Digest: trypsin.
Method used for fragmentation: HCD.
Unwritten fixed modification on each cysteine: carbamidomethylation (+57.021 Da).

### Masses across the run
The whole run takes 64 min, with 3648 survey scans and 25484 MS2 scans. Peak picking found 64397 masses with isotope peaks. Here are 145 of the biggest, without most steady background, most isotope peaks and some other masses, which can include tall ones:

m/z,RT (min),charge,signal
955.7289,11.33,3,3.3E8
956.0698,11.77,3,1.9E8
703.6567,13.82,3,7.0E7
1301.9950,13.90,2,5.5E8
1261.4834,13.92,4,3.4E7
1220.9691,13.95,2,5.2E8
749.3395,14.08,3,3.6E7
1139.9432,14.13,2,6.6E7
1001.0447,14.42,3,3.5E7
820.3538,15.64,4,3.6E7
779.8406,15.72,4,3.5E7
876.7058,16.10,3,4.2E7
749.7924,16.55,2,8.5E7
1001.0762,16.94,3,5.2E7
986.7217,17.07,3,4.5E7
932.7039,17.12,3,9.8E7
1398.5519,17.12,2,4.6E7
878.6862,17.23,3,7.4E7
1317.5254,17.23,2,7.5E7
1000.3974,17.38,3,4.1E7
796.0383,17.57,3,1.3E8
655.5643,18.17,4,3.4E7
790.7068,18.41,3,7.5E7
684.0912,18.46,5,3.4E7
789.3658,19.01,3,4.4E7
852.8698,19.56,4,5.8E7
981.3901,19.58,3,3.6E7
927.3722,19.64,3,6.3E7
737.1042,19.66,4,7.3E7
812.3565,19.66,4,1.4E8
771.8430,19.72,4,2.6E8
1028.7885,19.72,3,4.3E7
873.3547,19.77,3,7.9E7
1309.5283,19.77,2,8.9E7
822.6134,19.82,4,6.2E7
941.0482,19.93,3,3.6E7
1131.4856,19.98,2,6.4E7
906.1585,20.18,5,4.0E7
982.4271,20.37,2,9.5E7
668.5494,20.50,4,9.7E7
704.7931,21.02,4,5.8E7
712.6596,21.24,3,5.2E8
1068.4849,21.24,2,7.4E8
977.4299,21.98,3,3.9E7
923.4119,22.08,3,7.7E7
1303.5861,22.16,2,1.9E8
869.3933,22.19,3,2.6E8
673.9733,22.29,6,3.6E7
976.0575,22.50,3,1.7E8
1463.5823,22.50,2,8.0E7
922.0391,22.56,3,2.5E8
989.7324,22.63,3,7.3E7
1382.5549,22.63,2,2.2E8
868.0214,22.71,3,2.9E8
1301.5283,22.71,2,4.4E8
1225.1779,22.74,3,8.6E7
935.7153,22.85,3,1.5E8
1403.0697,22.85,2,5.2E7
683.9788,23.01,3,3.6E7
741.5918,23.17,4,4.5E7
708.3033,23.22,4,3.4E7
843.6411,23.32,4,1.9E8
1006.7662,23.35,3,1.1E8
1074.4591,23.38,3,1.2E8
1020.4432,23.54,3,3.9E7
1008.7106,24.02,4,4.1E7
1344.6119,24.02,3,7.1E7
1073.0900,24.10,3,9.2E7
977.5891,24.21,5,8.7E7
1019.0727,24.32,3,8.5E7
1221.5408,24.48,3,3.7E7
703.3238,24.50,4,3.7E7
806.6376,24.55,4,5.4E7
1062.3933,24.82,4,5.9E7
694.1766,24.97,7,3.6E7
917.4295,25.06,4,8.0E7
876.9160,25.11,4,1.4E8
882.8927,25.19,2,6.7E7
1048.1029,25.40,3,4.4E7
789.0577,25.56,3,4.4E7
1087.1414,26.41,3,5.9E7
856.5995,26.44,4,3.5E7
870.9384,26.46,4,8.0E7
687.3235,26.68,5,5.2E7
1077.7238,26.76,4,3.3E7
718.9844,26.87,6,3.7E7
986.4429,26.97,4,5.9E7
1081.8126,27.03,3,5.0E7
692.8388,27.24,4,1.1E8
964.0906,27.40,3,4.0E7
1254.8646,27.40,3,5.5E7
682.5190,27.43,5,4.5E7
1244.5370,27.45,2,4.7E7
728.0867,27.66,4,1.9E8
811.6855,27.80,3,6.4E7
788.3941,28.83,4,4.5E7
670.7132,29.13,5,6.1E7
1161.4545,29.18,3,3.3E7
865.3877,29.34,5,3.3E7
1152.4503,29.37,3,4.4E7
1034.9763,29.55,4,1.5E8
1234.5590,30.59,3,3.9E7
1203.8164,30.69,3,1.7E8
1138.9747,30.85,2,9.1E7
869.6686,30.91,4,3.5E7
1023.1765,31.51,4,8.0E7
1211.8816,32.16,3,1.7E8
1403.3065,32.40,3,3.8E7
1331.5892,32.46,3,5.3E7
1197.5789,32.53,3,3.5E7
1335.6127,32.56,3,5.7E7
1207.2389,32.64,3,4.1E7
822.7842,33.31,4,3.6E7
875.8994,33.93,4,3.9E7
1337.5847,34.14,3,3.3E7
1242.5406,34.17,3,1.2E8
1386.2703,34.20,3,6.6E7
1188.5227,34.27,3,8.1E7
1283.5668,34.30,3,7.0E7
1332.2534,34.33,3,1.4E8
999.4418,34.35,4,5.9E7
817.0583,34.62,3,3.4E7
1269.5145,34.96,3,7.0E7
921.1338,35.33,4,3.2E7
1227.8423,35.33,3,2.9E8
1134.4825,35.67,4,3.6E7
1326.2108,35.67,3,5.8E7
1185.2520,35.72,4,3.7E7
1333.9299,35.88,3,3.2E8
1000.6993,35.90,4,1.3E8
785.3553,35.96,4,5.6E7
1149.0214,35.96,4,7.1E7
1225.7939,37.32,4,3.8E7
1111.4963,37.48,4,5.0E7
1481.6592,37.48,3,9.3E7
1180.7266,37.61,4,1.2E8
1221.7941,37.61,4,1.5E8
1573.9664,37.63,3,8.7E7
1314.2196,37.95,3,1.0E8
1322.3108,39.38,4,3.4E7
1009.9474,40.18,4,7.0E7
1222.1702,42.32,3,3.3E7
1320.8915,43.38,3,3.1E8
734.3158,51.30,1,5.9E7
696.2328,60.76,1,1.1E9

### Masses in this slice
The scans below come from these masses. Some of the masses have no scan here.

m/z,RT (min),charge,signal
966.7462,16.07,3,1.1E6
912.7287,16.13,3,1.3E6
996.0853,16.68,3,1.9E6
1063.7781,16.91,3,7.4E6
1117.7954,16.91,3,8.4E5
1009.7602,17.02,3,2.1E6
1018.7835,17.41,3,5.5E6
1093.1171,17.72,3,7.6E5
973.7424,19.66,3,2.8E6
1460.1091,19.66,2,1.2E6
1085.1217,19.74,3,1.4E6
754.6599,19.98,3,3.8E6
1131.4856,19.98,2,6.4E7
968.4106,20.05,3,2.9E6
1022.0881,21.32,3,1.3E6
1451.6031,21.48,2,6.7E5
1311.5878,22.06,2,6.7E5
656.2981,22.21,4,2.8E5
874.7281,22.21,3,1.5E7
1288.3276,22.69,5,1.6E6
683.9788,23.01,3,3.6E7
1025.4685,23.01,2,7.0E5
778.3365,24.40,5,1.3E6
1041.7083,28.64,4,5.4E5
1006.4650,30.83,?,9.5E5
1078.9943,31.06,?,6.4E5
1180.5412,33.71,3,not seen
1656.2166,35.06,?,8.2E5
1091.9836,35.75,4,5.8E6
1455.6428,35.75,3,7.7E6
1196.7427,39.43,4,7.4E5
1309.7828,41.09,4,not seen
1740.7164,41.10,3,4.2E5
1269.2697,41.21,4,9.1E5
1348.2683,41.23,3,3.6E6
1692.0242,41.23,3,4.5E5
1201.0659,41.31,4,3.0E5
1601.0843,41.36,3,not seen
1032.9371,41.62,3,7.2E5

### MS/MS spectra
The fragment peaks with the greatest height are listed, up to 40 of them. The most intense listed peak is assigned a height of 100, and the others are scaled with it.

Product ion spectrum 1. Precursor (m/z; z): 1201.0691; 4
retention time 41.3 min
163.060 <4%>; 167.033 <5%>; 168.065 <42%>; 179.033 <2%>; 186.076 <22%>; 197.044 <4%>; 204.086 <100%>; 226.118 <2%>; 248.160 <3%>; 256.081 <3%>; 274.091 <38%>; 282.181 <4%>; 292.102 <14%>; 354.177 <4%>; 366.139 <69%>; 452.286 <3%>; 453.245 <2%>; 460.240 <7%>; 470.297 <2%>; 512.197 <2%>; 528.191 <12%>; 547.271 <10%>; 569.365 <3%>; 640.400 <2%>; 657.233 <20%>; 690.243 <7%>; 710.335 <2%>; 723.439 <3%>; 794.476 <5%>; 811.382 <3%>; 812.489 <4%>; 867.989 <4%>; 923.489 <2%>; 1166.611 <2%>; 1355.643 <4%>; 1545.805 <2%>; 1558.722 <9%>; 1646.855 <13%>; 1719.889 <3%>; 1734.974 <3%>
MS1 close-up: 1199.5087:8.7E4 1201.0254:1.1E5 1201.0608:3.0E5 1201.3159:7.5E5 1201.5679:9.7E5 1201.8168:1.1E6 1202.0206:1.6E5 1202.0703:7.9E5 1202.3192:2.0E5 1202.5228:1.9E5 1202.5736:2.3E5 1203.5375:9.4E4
Interpretation: VTVLGVATAPQQVLSNGVPVSNFTYSPDTK, glycosylated (about 1712 Da of glycan, composition uncertain)
Conf.: fairly high
Fragment assignments: 248.160 (y2), 460.240 (y4), 547.271 (y5), 710.335 (y6), 811.382 (y7), 1355.643 (y12), 470.297 (b5), 569.365 (b6), 640.400 (b7), 812.489 (b9), 1734.974 (b18), 282.181 (b3-18), 452.286 (b5-18), 723.439 (b8-18), 794.476 (b9-18), 168.065 (HexNAc-2H2O oxonium), 186.076 (HexNAc-H2O oxonium), 204.086 (HexNAc oxonium), 366.139 (HexHexNAc oxonium), 512.197 (HexHexNAcFuc oxonium), 528.191 (Hex2HexNAc oxonium), 1646.855 (Y1^2), 1719.889 (Y1+Fuc^2), 226.118 (internal PQ), 354.177 (internal PQQ), 453.245 (internal PQQV)

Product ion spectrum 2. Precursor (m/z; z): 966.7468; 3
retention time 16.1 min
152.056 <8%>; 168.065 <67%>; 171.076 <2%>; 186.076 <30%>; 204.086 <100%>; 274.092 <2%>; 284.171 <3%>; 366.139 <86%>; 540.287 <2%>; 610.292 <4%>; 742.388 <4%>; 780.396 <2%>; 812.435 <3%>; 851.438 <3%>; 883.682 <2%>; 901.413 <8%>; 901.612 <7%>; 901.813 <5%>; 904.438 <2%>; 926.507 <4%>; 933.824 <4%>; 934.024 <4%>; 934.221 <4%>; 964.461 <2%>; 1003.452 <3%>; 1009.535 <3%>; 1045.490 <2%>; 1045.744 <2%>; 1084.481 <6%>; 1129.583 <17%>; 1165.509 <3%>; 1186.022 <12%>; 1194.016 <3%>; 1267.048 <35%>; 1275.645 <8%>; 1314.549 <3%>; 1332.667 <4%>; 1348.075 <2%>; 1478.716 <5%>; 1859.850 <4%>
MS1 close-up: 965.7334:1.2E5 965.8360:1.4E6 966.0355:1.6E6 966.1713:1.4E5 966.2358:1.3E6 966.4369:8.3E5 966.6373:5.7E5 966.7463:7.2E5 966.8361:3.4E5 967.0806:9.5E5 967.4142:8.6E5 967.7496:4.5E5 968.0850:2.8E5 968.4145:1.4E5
Interpretation: N(+1971.72)QSSLLHK
Conf.: fairly high
Fragment assignments: 284.171 (y2), 780.396 (b7), 168.065 (HexNAc-2H2O oxonium), 186.076 (HexNAc-H2O oxonium), 204.086 (HexNAc oxonium), 366.139 (HexHexNAc oxonium), 926.507 (Y0), 1129.583 (Y1), 1275.645 (Y1+Fuc), 1332.667 (Y2), 1478.716 (Y2+Fuc)

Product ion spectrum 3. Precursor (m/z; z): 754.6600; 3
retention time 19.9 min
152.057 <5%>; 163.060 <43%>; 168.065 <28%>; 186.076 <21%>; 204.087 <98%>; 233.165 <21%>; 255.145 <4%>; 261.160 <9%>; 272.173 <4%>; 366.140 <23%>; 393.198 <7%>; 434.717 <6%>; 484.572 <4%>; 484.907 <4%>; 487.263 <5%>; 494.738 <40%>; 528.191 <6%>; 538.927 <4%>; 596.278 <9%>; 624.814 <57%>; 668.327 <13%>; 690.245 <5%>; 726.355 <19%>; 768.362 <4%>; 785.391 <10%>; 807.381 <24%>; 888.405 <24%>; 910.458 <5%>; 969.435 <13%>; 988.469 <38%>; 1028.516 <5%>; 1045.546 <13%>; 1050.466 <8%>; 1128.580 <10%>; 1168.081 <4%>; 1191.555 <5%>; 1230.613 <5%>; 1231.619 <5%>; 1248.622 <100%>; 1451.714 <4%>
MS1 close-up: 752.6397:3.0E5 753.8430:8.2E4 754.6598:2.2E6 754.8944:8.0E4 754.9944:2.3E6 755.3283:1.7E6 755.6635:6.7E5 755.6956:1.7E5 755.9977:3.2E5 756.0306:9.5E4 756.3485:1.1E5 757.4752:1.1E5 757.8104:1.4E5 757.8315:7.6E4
Interpretation: FLPSN(+1216.42)GSAPR
Conf.: fairly high
Fragment assignments: 272.173 (y2), 487.263 (y5), 785.391 (y8), 393.198 (y8^2), 261.160 (b2), 255.145 (y2-17), 768.362 (y8-17), 233.165 (a2), 168.065 (HexNAc-2H2O oxonium), 186.076 (HexNAc-H2O oxonium), 204.087 (HexNAc oxonium), 366.140 (HexHexNAc oxonium), 484.572 (Y2^3), 528.191 (Hex2HexNAc oxonium), 624.814 (Y1^2), 726.355 (Y2^2), 807.381 (Y3^2), 888.405 (Y4^2), 969.435 (Y5^2), 1045.546 (Y0), 1248.622 (Y1), 1451.714 (Y2), 484.907 (Y2^3 isotope)

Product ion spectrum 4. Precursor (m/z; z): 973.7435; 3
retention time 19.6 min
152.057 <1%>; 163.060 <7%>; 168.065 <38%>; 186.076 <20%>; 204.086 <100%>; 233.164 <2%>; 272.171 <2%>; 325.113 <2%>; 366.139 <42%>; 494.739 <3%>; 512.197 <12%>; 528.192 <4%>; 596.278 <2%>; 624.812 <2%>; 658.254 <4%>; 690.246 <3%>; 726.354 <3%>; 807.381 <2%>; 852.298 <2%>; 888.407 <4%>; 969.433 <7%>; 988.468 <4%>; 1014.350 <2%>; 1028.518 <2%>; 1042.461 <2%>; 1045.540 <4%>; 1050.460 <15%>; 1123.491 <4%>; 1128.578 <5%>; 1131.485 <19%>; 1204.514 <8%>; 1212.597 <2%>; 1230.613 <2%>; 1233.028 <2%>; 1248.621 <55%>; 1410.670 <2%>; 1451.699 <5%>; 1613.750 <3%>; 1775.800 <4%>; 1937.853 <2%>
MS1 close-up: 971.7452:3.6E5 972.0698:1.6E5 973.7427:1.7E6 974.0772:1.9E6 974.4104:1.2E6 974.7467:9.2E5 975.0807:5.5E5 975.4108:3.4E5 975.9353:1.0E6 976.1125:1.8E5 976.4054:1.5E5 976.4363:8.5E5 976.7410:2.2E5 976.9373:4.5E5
Interpretation: no peptide assigned

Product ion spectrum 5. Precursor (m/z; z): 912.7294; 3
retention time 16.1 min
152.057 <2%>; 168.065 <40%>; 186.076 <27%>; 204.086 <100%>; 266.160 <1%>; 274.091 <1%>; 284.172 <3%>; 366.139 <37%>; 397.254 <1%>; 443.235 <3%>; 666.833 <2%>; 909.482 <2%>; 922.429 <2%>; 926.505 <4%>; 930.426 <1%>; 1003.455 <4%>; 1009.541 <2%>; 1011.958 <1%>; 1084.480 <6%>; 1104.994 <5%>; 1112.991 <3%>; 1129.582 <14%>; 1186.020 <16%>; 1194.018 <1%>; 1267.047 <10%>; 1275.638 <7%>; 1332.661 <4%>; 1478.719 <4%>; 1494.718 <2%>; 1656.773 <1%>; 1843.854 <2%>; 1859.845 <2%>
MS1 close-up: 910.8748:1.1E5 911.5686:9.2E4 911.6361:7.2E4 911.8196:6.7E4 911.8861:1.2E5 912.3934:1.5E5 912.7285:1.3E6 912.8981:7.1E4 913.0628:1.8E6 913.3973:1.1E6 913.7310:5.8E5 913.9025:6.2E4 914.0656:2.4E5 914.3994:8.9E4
Interpretation: N(+1809.67)QSSLLHK
Conf.: fairly high
Fragment assignments: 284.172 (y2), 397.254 (y3), 266.160 (y2-18), 168.065 (HexNAc-2H2O oxonium), 186.076 (HexNAc-H2O oxonium), 204.086 (HexNAc oxonium), 366.139 (HexHexNAc oxonium), 666.833 (Y2^2), 926.505 (Y0), 1129.582 (Y1), 1275.638 (Y1+Fuc), 1332.661 (Y2), 1478.719 (Y2+Fuc), 1494.718 (Y3), 1656.773 (Y4)

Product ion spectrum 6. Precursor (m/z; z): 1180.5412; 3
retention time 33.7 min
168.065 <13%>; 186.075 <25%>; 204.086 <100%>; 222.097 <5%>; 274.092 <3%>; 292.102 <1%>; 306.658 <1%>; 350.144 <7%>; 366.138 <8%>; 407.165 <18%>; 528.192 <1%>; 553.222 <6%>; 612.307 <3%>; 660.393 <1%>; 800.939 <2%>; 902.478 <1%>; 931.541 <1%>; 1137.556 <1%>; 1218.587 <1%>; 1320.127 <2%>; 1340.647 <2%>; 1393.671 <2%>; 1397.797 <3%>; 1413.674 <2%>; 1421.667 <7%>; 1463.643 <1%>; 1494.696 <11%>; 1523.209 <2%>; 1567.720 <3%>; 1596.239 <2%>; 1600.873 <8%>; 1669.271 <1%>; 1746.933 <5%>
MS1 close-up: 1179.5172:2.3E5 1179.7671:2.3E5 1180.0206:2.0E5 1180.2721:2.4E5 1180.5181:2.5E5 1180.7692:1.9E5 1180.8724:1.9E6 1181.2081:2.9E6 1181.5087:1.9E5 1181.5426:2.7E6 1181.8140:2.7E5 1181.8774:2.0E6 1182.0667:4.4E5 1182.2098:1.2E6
Interpretation: unidentified

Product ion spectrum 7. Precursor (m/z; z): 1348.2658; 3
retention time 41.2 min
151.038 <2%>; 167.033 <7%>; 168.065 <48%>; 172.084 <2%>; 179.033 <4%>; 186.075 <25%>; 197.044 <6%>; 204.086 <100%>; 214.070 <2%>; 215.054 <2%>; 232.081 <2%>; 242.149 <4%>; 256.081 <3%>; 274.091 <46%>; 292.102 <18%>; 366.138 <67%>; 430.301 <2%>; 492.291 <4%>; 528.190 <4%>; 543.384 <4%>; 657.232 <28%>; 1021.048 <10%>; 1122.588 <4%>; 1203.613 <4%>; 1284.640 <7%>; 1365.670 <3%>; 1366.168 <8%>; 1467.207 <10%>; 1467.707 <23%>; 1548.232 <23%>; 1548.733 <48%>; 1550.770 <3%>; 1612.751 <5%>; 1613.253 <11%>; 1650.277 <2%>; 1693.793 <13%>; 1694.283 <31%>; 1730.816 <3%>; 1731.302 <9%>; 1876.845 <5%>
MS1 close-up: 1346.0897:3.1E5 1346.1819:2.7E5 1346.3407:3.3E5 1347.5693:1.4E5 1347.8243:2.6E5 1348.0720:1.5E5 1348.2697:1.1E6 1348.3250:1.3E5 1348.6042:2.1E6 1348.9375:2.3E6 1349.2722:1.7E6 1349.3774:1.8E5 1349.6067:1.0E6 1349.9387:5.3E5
Interpretation: no reliable match

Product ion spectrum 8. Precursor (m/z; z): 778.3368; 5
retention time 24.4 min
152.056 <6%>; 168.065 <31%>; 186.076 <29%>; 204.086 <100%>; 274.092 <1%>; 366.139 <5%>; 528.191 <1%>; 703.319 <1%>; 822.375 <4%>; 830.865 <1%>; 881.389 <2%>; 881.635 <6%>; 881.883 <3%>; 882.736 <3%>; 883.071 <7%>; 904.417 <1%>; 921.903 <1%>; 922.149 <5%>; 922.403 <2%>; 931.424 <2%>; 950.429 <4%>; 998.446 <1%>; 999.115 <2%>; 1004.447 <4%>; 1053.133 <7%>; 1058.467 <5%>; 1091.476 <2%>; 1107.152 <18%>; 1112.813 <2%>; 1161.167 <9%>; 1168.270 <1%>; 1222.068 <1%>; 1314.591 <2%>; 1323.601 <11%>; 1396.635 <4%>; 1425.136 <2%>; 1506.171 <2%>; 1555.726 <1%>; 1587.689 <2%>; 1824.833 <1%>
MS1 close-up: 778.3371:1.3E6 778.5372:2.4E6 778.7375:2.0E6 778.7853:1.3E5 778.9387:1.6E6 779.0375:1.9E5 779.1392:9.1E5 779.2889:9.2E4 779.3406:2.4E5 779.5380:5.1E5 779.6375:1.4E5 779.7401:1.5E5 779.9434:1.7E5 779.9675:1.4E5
Interpretation: unknown

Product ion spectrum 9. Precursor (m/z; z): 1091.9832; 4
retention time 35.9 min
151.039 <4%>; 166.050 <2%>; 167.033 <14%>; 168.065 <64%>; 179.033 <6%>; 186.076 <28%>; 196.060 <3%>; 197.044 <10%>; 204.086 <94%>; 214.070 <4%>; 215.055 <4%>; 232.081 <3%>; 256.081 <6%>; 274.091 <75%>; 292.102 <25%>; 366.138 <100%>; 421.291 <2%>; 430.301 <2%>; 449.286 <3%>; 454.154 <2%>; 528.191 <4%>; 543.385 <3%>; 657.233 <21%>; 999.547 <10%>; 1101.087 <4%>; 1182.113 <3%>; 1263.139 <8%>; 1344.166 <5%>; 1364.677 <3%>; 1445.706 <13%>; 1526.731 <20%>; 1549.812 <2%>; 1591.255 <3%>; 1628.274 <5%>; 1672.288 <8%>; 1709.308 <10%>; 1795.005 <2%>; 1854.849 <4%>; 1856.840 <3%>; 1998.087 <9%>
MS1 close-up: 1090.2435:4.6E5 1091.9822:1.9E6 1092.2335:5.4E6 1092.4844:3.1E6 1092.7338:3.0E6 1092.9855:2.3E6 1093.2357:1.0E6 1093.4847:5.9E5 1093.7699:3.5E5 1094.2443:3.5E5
Interpretation: VVLHPN(+2569.90)YSQVDIGLIK
Conf.: fairly high
Fragment assignments: 430.301 (y4), 543.385 (y5), 449.286 (b4), 421.291 (a4), 168.065 (HexNAc-2H2O oxonium), 186.076 (HexNAc-H2O oxonium), 204.086 (HexNAc oxonium), 274.091 (NeuAc-H2O oxonium), 292.102 (NeuAc oxonium), 366.138 (HexHexNAc oxonium), 528.191 (Hex2HexNAc oxonium), 657.233 (HexHexNAcNeuAc oxonium), 999.547 (Y1^2), 1101.087 (Y2^2), 1182.113 (Y3^2), 1263.139 (Y4^2), 1344.166 (Y5^2), 1795.005 (Y0), 1998.087 (Y1)

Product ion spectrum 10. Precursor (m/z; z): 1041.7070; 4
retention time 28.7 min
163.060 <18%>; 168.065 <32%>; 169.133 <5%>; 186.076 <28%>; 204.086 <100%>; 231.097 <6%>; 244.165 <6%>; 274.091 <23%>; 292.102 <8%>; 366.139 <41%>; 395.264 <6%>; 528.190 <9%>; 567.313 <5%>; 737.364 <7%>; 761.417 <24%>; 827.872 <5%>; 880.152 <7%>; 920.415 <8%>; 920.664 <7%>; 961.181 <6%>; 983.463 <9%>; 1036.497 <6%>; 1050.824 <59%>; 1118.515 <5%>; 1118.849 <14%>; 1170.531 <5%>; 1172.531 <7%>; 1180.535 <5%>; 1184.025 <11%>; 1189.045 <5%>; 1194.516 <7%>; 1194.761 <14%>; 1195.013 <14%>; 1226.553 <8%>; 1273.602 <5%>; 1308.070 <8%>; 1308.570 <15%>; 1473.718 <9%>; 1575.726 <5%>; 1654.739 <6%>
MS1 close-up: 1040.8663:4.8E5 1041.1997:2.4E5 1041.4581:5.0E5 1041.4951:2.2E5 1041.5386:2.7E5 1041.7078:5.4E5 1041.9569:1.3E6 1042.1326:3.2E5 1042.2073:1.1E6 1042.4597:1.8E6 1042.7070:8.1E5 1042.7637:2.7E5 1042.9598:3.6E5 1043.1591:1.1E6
Interpretation: no reliable match

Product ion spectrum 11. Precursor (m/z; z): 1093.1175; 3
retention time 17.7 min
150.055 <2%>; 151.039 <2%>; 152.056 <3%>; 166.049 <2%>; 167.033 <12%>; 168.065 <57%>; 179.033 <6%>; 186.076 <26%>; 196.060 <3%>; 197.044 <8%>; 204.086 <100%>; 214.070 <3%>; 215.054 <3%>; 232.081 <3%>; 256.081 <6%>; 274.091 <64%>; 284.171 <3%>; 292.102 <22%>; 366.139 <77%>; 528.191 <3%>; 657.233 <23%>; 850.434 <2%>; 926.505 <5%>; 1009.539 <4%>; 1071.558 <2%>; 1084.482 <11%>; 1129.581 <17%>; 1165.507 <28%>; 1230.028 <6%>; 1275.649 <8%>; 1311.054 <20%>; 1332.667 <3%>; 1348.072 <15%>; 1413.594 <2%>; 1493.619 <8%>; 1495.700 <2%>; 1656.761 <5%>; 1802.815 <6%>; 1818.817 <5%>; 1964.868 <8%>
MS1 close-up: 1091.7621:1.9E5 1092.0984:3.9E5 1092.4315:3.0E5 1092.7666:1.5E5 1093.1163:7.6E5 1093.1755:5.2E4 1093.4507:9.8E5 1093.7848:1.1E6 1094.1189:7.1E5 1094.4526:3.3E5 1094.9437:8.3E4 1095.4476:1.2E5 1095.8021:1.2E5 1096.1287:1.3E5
Interpretation: unidentified

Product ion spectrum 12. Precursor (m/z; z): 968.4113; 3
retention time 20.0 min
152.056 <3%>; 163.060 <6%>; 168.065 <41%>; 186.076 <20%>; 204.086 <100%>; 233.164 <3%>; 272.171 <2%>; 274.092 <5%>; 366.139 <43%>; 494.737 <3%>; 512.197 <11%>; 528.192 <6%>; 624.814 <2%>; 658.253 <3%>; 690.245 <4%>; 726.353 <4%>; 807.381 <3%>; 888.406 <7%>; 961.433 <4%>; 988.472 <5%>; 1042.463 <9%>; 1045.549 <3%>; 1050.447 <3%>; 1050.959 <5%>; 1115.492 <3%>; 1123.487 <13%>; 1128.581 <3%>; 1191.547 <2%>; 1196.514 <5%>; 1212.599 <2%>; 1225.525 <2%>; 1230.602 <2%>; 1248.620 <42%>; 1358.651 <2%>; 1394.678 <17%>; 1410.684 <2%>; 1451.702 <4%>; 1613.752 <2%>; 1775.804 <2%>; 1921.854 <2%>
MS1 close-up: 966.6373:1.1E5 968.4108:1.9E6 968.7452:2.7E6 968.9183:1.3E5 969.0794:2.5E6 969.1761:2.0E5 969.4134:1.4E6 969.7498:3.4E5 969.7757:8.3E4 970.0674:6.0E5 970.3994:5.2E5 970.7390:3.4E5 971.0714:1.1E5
Interpretation: unknown

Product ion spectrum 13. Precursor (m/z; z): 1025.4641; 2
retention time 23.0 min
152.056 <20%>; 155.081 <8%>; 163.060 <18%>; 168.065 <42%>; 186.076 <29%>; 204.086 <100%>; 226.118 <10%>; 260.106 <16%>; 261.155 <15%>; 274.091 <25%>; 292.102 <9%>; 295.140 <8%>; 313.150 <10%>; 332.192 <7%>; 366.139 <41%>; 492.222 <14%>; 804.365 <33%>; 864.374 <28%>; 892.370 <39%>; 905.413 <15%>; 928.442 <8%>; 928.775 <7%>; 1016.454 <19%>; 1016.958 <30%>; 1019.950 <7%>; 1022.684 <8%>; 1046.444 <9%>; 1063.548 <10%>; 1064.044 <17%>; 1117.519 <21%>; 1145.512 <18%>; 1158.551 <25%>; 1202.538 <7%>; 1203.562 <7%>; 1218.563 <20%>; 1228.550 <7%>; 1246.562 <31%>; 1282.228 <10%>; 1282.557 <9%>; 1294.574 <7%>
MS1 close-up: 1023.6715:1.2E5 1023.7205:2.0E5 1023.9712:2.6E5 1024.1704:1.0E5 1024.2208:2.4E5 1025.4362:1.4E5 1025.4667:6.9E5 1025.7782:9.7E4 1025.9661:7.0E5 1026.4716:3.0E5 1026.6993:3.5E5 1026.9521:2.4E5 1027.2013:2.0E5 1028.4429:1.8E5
Interpretation: ERQNCGFPGVTPSQCANK
Conf.: fairly high
Fragment assignments: 261.155 (y2), 332.192 (y3), 492.222 (y4), 804.365 (y7), 905.413 (y8), 1158.551 (y11), 892.370 (b7), 1046.444 (b9), 1145.512 (b10), 1246.562 (b11), 1228.550 (b11-18), 864.374 (a7), 1117.519 (a10), 1218.563 (a11), 1016.454 (prec-18^2), 1016.958 (prec-17^2), 295.140 (internal PSQ-18), 313.150 (internal PSQ)

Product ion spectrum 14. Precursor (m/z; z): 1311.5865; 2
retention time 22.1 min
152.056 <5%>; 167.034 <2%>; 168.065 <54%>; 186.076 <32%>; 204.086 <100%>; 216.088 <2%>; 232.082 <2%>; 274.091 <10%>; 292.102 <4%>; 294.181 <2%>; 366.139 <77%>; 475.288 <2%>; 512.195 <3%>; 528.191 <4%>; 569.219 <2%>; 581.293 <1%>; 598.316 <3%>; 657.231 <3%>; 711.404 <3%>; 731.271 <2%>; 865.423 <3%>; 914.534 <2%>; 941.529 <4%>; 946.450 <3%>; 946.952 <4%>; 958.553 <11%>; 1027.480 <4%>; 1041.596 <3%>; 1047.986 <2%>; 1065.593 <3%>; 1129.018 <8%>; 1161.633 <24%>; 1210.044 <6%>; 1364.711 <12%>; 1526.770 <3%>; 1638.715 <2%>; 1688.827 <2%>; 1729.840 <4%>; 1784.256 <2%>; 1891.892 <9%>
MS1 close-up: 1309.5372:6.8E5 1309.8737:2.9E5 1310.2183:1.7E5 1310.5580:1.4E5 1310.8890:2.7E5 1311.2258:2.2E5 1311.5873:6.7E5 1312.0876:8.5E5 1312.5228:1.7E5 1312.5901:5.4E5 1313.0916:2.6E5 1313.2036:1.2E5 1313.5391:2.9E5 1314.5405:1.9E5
Interpretation: TPLTANITK with an N-glycan of about 1664 Da, composition not settled
Conf.: fairly high
Fragment assignments: 475.288 (y4), 598.316 (b6), 711.404 (b7), 294.181 (b3-18), 581.293 (b6-17), 168.065 (HexNAc-2H2O oxonium), 186.076 (HexNAc-H2O oxonium), 204.086 (HexNAc oxonium), 366.139 (HexHexNAc oxonium), 528.191 (Hex2HexNAc oxonium), 958.553 (Y0), 1161.633 (Y1), 1364.711 (Y2), 1526.770 (Y3), 1688.827 (Y4)

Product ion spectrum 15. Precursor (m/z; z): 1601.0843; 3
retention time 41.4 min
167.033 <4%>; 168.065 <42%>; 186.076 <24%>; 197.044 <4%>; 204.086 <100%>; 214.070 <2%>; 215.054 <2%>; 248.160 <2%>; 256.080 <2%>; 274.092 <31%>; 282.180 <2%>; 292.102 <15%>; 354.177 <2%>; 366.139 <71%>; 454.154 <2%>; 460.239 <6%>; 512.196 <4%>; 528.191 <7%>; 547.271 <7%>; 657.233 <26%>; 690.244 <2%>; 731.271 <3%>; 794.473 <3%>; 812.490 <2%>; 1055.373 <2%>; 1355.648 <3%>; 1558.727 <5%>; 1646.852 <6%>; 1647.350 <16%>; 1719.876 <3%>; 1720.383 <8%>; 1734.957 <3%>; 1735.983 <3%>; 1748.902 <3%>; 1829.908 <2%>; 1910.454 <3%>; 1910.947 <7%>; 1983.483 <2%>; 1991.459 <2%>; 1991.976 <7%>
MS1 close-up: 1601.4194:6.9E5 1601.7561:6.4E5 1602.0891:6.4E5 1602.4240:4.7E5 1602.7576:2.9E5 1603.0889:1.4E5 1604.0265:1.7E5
Interpretation: none found

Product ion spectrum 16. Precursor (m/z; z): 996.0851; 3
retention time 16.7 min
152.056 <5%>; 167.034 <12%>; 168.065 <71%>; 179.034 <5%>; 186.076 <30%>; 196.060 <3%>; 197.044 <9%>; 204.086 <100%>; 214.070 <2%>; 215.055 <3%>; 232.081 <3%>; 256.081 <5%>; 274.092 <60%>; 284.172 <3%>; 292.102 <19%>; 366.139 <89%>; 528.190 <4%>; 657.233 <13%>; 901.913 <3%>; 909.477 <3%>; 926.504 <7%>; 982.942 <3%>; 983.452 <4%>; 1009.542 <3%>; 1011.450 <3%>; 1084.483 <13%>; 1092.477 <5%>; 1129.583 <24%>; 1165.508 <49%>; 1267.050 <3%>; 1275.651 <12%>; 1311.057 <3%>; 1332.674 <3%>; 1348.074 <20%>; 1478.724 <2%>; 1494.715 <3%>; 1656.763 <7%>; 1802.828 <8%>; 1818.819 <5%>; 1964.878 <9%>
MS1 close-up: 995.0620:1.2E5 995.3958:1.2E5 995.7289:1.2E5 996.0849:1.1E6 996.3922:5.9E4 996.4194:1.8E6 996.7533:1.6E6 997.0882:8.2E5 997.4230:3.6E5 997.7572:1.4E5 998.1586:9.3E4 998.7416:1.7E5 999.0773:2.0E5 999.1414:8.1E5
Interpretation: no confident match

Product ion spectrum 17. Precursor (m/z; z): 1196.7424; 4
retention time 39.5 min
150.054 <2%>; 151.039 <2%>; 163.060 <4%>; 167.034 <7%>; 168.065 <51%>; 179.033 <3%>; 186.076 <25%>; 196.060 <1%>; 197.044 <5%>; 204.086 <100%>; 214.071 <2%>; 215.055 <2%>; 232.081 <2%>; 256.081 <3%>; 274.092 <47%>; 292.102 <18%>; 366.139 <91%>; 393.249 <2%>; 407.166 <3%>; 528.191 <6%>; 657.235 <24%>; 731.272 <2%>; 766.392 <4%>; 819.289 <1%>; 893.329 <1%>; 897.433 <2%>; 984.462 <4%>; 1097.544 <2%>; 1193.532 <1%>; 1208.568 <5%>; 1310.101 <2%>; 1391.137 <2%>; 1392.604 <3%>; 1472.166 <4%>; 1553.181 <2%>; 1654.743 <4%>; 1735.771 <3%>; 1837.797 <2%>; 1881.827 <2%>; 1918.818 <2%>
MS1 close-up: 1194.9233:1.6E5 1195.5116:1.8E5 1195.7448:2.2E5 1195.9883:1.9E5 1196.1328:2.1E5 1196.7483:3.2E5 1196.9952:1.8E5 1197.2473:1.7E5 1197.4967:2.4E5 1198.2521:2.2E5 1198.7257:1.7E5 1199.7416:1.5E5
Interpretation: TLNQSSDELQLSMGNAMFVK plus an N-glycan near 2571 Da; its composition is open
Conf.: fairly high
Fragment assignments: 393.249 (y3), 766.392 (y7), 897.433 (y8), 984.462 (y9), 1097.544 (y10), 1208.568 (y11-17), 168.065 (HexNAc-2H2O oxonium), 186.076 (HexNAc-H2O oxonium), 204.086 (HexNAc oxonium), 274.092 (NeuAc-H2O oxonium), 292.102 (NeuAc oxonium), 366.139 (HexHexNAc oxonium), 528.191 (Hex2HexNAc oxonium), 657.235 (HexHexNAcNeuAc oxonium), 1310.101 (Y2^2), 1391.137 (Y3^2), 1472.166 (Y4^2), 1553.181 (Y5^2)

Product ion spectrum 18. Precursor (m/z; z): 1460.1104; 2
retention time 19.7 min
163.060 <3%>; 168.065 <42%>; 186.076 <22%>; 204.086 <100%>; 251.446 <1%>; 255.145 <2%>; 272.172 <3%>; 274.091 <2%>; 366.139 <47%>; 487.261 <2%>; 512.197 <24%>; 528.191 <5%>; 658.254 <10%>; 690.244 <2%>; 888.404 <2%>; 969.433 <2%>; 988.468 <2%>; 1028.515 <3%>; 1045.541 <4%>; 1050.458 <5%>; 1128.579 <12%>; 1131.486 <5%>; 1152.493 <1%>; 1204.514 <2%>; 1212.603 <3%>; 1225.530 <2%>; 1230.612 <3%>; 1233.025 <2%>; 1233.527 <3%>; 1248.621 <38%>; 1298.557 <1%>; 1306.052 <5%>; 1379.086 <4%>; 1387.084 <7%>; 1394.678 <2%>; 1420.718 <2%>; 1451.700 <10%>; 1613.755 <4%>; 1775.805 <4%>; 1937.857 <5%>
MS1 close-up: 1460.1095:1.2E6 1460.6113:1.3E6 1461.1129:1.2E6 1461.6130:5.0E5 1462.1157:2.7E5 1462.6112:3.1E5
Interpretation: FLPSNGSAPR, glycosylated (about 1874 Da of glycan, composition uncertain)
Conf.: fairly high
Fragment assignments: 272.172 (y2), 487.261 (y5), 255.145 (y2-17), 168.065 (HexNAc-2H2O oxonium), 186.076 (HexNAc-H2O oxonium), 204.086 (HexNAc oxonium), 366.139 (HexHexNAc oxonium), 512.197 (HexHexNAcFuc oxonium), 528.191 (Hex2HexNAc oxonium), 888.404 (Y4^2), 969.433 (Y5^2), 1045.541 (Y0), 1248.621 (Y1), 1394.678 (Y1+Fuc), 1451.700 (Y2), 1613.755 (Y3), 1775.805 (Y4), 1937.857 (Y5)

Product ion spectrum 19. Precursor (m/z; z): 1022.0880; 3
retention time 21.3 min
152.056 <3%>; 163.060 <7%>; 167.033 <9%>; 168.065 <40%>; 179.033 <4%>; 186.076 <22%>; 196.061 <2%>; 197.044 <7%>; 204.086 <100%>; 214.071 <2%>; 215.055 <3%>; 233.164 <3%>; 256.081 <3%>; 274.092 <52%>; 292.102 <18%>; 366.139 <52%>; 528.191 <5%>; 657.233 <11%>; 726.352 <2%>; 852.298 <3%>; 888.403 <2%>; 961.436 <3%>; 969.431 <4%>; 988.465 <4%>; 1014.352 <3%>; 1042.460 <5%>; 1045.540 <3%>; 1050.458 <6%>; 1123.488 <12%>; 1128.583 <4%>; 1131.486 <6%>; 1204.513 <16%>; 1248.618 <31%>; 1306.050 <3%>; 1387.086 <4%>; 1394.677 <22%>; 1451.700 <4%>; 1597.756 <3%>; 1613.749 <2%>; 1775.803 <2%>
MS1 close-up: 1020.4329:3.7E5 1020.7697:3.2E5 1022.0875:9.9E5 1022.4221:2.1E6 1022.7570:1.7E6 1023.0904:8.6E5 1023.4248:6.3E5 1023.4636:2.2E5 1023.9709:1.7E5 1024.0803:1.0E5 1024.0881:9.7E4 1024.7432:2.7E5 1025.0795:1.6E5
Interpretation: no peptide assigned

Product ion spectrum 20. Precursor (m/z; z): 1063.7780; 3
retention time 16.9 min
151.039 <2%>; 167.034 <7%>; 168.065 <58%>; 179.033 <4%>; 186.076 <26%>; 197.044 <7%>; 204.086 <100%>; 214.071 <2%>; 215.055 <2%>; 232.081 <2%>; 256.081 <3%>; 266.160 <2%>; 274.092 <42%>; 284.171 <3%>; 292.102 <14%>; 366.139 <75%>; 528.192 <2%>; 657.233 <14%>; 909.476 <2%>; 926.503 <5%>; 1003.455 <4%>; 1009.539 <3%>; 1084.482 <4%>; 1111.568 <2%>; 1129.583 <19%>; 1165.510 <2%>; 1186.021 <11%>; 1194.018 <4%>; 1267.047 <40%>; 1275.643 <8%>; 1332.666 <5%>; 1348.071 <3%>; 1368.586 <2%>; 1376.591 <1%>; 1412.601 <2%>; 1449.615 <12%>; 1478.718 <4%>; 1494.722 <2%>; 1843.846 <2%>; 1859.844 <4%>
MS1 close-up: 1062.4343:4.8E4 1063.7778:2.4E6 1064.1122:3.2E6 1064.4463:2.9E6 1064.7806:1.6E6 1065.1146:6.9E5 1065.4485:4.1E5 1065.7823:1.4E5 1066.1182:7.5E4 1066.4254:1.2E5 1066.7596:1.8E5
Interpretation: no confident match

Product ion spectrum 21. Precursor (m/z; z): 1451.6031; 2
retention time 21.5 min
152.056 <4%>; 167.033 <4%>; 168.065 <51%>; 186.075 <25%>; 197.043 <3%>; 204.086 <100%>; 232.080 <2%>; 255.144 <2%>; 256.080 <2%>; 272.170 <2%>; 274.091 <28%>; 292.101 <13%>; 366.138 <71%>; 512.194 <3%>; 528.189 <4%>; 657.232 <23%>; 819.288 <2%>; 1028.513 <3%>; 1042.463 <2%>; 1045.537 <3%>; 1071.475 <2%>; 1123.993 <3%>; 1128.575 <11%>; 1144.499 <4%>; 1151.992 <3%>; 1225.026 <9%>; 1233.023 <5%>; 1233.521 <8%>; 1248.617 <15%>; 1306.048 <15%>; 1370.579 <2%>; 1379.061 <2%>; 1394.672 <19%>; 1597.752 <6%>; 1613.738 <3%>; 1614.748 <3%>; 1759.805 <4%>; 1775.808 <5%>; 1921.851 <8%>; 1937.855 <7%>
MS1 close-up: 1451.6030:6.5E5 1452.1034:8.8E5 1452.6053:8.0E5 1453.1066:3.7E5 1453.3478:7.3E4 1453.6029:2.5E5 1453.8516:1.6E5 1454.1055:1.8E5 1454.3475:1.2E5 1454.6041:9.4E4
Interpretation: no confident match

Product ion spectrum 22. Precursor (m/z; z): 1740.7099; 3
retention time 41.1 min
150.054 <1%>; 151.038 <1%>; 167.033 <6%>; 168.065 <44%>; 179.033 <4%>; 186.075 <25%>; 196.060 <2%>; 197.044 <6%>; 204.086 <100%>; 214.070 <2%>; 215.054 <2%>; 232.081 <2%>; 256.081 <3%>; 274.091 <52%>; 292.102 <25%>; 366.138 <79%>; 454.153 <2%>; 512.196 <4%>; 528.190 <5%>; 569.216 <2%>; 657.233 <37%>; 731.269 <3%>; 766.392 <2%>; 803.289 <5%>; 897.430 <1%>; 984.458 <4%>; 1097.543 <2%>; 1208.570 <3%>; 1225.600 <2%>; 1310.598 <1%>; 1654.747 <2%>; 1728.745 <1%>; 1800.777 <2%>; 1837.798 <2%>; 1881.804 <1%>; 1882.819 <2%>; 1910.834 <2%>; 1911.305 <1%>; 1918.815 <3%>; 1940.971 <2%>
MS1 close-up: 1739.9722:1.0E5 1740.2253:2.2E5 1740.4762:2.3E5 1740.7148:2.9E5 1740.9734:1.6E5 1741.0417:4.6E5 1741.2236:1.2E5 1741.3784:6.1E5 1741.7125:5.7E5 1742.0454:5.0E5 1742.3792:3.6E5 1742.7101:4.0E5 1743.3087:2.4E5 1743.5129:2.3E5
Interpretation: none found

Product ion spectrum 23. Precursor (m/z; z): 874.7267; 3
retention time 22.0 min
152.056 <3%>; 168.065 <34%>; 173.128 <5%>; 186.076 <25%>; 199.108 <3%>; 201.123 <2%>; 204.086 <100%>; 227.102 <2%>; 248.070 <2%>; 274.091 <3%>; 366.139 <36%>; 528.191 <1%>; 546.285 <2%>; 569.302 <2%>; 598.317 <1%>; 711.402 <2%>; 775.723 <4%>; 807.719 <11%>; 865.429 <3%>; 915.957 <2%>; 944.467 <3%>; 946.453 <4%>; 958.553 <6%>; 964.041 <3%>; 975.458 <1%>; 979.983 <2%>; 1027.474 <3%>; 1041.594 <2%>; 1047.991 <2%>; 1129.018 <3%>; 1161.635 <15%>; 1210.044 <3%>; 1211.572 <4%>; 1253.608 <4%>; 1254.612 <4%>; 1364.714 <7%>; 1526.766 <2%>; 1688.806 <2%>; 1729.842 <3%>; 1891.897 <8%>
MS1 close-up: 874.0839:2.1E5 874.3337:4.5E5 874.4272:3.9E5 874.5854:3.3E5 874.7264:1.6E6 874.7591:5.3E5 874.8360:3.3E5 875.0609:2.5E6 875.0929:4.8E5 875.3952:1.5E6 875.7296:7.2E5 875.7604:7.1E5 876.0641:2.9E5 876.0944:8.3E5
Interpretation: TPLTAN(+1663.61)ITK
Conf.: fairly high
Fragment assignments: 199.108 (b2), 598.317 (b6), 711.402 (b7), 168.065 (HexNAc-2H2O oxonium), 186.076 (HexNAc-H2O oxonium), 204.086 (HexNAc oxonium), 366.139 (HexHexNAc oxonium), 528.191 (Hex2HexNAc oxonium), 958.553 (Y0), 1161.635 (Y1), 1364.714 (Y2), 1526.766 (Y3), 1688.806 (Y4)

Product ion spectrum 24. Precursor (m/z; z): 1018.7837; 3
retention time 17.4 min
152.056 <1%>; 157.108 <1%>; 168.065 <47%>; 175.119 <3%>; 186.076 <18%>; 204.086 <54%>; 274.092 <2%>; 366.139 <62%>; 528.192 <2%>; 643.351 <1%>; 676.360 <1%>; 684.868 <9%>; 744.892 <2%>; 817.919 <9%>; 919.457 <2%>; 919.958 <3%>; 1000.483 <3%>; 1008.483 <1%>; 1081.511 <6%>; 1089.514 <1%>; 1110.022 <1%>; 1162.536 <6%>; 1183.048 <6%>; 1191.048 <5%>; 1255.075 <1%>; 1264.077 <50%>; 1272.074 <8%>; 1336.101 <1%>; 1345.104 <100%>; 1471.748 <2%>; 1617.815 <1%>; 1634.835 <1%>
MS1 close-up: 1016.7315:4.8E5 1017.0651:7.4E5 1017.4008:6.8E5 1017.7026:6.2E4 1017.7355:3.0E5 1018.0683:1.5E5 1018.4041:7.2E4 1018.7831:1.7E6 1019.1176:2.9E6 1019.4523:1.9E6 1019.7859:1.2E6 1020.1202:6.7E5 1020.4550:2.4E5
Interpretation: no peptide assigned

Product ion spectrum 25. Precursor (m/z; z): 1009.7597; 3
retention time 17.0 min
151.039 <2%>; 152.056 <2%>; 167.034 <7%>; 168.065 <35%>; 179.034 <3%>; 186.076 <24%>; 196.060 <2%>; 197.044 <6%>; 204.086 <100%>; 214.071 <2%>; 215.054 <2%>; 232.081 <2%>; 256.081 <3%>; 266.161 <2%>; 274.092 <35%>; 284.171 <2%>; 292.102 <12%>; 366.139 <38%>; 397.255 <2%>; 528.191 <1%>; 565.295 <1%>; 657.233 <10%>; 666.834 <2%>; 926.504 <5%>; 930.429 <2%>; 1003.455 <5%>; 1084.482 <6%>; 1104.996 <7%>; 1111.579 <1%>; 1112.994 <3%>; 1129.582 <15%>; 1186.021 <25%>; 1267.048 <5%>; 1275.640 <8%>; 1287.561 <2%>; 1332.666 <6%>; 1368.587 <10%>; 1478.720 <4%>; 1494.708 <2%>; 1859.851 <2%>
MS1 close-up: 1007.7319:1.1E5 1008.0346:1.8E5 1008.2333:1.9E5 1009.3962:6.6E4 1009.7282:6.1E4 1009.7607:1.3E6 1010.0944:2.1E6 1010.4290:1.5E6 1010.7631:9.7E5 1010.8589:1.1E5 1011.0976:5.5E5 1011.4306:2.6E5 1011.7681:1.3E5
Interpretation: N(+2100.76)QSSLLHK
Conf.: fairly high
Fragment assignments: 284.171 (y2), 397.255 (y3), 266.161 (y2-18), 168.065 (HexNAc-2H2O oxonium), 186.076 (HexNAc-H2O oxonium), 204.086 (HexNAc oxonium), 274.092 (NeuAc-H2O oxonium), 292.102 (NeuAc oxonium), 366.139 (HexHexNAc oxonium), 528.191 (Hex2HexNAc oxonium), 565.295 (Y1^2), 657.233 (HexHexNAcNeuAc oxonium), 666.834 (Y2^2), 926.504 (Y0), 1129.582 (Y1), 1275.640 (Y1+Fuc), 1332.666 (Y2), 1478.720 (Y2+Fuc), 1494.708 (Y3)

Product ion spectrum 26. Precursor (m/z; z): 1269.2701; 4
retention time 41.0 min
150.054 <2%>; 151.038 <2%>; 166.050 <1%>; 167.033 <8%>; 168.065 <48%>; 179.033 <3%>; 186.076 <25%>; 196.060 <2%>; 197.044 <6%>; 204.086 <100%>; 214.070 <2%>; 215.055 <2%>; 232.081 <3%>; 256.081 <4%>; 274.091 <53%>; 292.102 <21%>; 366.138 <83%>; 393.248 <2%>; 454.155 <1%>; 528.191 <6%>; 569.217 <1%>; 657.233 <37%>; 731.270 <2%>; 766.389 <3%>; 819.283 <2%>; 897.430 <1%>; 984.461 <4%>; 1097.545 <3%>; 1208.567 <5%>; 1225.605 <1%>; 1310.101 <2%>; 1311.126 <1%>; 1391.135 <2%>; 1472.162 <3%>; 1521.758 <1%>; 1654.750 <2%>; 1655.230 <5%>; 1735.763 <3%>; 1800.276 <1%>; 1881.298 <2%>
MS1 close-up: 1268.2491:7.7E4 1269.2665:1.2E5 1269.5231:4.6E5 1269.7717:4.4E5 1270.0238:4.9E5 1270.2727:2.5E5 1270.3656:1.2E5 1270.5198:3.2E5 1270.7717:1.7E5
Interpretation: TLNQSSDELQLSMGNAMFVK plus an N-glycan near 2861 Da; its composition is open
Conf.: fairly high
Fragment assignments: 393.248 (y3), 766.389 (y7), 897.430 (y8), 984.461 (y9), 1097.545 (y10), 1225.605 (y11), 1208.567 (y11-17), 168.065 (HexNAc-2H2O oxonium), 186.076 (HexNAc-H2O oxonium), 204.086 (HexNAc oxonium), 274.091 (NeuAc-H2O oxonium), 292.102 (NeuAc oxonium), 366.138 (HexHexNAc oxonium), 528.191 (Hex2HexNAc oxonium), 657.233 (HexHexNAcNeuAc oxonium), 1310.101 (Y2^2), 1391.135 (Y3^2), 1472.162 (Y4^2)

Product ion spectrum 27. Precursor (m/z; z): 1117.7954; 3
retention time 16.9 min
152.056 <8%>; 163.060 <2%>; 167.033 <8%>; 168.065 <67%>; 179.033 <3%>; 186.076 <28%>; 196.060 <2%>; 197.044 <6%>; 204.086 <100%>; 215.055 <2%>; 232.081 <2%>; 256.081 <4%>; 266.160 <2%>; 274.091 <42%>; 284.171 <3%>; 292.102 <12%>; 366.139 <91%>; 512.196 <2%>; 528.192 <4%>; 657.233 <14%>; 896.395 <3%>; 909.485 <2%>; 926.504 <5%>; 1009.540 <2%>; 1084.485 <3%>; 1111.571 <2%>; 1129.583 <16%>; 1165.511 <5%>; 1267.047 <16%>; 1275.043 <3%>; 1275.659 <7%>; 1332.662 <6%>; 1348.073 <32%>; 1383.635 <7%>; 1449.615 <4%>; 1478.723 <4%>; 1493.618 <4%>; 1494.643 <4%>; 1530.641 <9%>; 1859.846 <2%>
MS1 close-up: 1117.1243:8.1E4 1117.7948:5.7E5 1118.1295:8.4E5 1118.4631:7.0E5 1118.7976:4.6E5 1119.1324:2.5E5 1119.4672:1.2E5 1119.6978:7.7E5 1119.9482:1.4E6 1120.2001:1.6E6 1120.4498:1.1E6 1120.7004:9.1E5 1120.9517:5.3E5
Interpretation: no reliable match

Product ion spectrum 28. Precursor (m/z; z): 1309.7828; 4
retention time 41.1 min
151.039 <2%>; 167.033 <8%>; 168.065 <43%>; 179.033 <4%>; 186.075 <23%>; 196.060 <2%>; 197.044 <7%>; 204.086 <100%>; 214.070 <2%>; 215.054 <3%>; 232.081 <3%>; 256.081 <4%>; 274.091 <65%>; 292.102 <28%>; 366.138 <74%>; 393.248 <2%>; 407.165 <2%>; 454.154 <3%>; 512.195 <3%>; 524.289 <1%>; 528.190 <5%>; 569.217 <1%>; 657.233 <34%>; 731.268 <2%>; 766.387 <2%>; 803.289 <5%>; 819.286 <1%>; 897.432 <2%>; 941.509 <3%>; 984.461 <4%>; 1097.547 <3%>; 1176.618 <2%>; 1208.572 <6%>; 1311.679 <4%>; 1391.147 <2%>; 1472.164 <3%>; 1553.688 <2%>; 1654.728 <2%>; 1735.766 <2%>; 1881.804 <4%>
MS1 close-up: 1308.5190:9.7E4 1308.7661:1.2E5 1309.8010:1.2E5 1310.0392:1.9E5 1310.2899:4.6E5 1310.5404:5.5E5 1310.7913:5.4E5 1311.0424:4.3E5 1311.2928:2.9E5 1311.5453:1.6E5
Interpretation: TLNQSSDELQLSMGNAMFVK, glycosylated (about 3023 Da of glycan, composition uncertain)
Conf.: fairly high
Fragment assignments: 393.248 (y3), 524.289 (y4), 766.387 (y7), 897.432 (y8), 984.461 (y9), 1097.547 (y10), 1208.572 (y11-17), 168.065 (HexNAc-2H2O oxonium), 186.075 (HexNAc-H2O oxonium), 204.086 (HexNAc oxonium), 274.091 (NeuAc-H2O oxonium), 292.102 (NeuAc oxonium), 366.138 (HexHexNAc oxonium), 528.190 (Hex2HexNAc oxonium), 657.233 (HexHexNAcNeuAc oxonium), 1391.147 (Y3^2), 1472.164 (Y4^2)

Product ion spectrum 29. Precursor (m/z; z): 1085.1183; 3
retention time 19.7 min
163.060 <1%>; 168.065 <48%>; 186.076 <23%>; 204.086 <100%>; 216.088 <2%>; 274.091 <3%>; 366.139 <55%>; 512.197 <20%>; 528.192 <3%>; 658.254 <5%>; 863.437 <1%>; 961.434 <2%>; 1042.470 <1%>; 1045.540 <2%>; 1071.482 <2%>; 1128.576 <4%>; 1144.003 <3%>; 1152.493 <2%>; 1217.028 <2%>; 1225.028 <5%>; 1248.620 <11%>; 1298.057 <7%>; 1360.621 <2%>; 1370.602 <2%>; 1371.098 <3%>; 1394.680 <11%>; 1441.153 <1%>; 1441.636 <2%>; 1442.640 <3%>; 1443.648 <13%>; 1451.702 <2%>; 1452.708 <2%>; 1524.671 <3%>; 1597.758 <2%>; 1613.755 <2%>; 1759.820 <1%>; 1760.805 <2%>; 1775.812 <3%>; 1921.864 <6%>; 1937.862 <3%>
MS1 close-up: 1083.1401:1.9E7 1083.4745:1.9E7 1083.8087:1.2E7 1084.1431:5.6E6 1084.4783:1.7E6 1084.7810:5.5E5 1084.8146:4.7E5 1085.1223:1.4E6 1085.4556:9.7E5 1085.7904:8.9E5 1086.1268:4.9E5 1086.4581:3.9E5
Interpretation: not identified

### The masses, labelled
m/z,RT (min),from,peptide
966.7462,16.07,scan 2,N(+1971.72)QSSLLHK
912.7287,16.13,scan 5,N(+1809.67)QSSLLHK
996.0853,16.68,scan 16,unknown
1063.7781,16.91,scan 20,unknown
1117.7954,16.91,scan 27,unknown
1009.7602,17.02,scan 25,N(+2100.76)QSSLLHK
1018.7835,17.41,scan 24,unknown
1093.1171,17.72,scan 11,unknown
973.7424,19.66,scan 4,unknown
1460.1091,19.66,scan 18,"FLPSNGSAPR, glycosylated (about 1874 Da of glycan, composition uncertain)"
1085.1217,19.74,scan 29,unknown
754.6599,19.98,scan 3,FLPSN(+1216.42)GSAPR
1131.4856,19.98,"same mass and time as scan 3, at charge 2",FLPSN(+1216.42)GSAPR
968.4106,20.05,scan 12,unknown
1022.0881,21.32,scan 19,unknown
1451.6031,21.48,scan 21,unknown
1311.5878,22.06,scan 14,TPLTANITK plus an N-glycan near 1664 Da; its composition is open
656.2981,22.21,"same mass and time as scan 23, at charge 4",TPLTAN(+1663.61)ITK
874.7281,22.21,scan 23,TPLTAN(+1663.61)ITK
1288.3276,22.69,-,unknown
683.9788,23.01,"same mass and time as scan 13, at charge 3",ERQNCGFPGVTPSQCANK
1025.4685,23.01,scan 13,ERQNCGFPGVTPSQCANK
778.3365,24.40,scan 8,unknown
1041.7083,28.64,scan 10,unknown
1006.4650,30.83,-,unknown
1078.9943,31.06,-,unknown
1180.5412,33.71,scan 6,unknown
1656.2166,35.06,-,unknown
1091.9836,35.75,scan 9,VVLHPN(+2569.90)YSQVDIGLIK
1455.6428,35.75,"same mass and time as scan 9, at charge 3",VVLHPN(+2569.90)YSQVDIGLIK
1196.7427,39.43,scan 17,"TLNQSSDELQLSMGNAMFVK with an N-glycan of about 2571 Da, composition not settled"
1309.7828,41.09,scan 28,TLNQSSDELQLSMGNAMFVK carrying about 3023 Da of N-glycan of unsettled composition
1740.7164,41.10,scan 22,unknown
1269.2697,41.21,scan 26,"TLNQSSDELQLSMGNAMFVK, glycosylated (about 2861 Da of glycan, composition uncertain)"
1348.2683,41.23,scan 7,unknown
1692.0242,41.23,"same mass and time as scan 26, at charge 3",TLNQSSDELQLSMGNAMFVK carrying about 2861 Da of N-glycan of unsettled composition
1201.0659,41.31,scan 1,VTVLGVATAPQQVLSNGVPVSNFTYSPDTK plus an N-glycan near 1712 Da; its composition is open
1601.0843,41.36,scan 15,unknown
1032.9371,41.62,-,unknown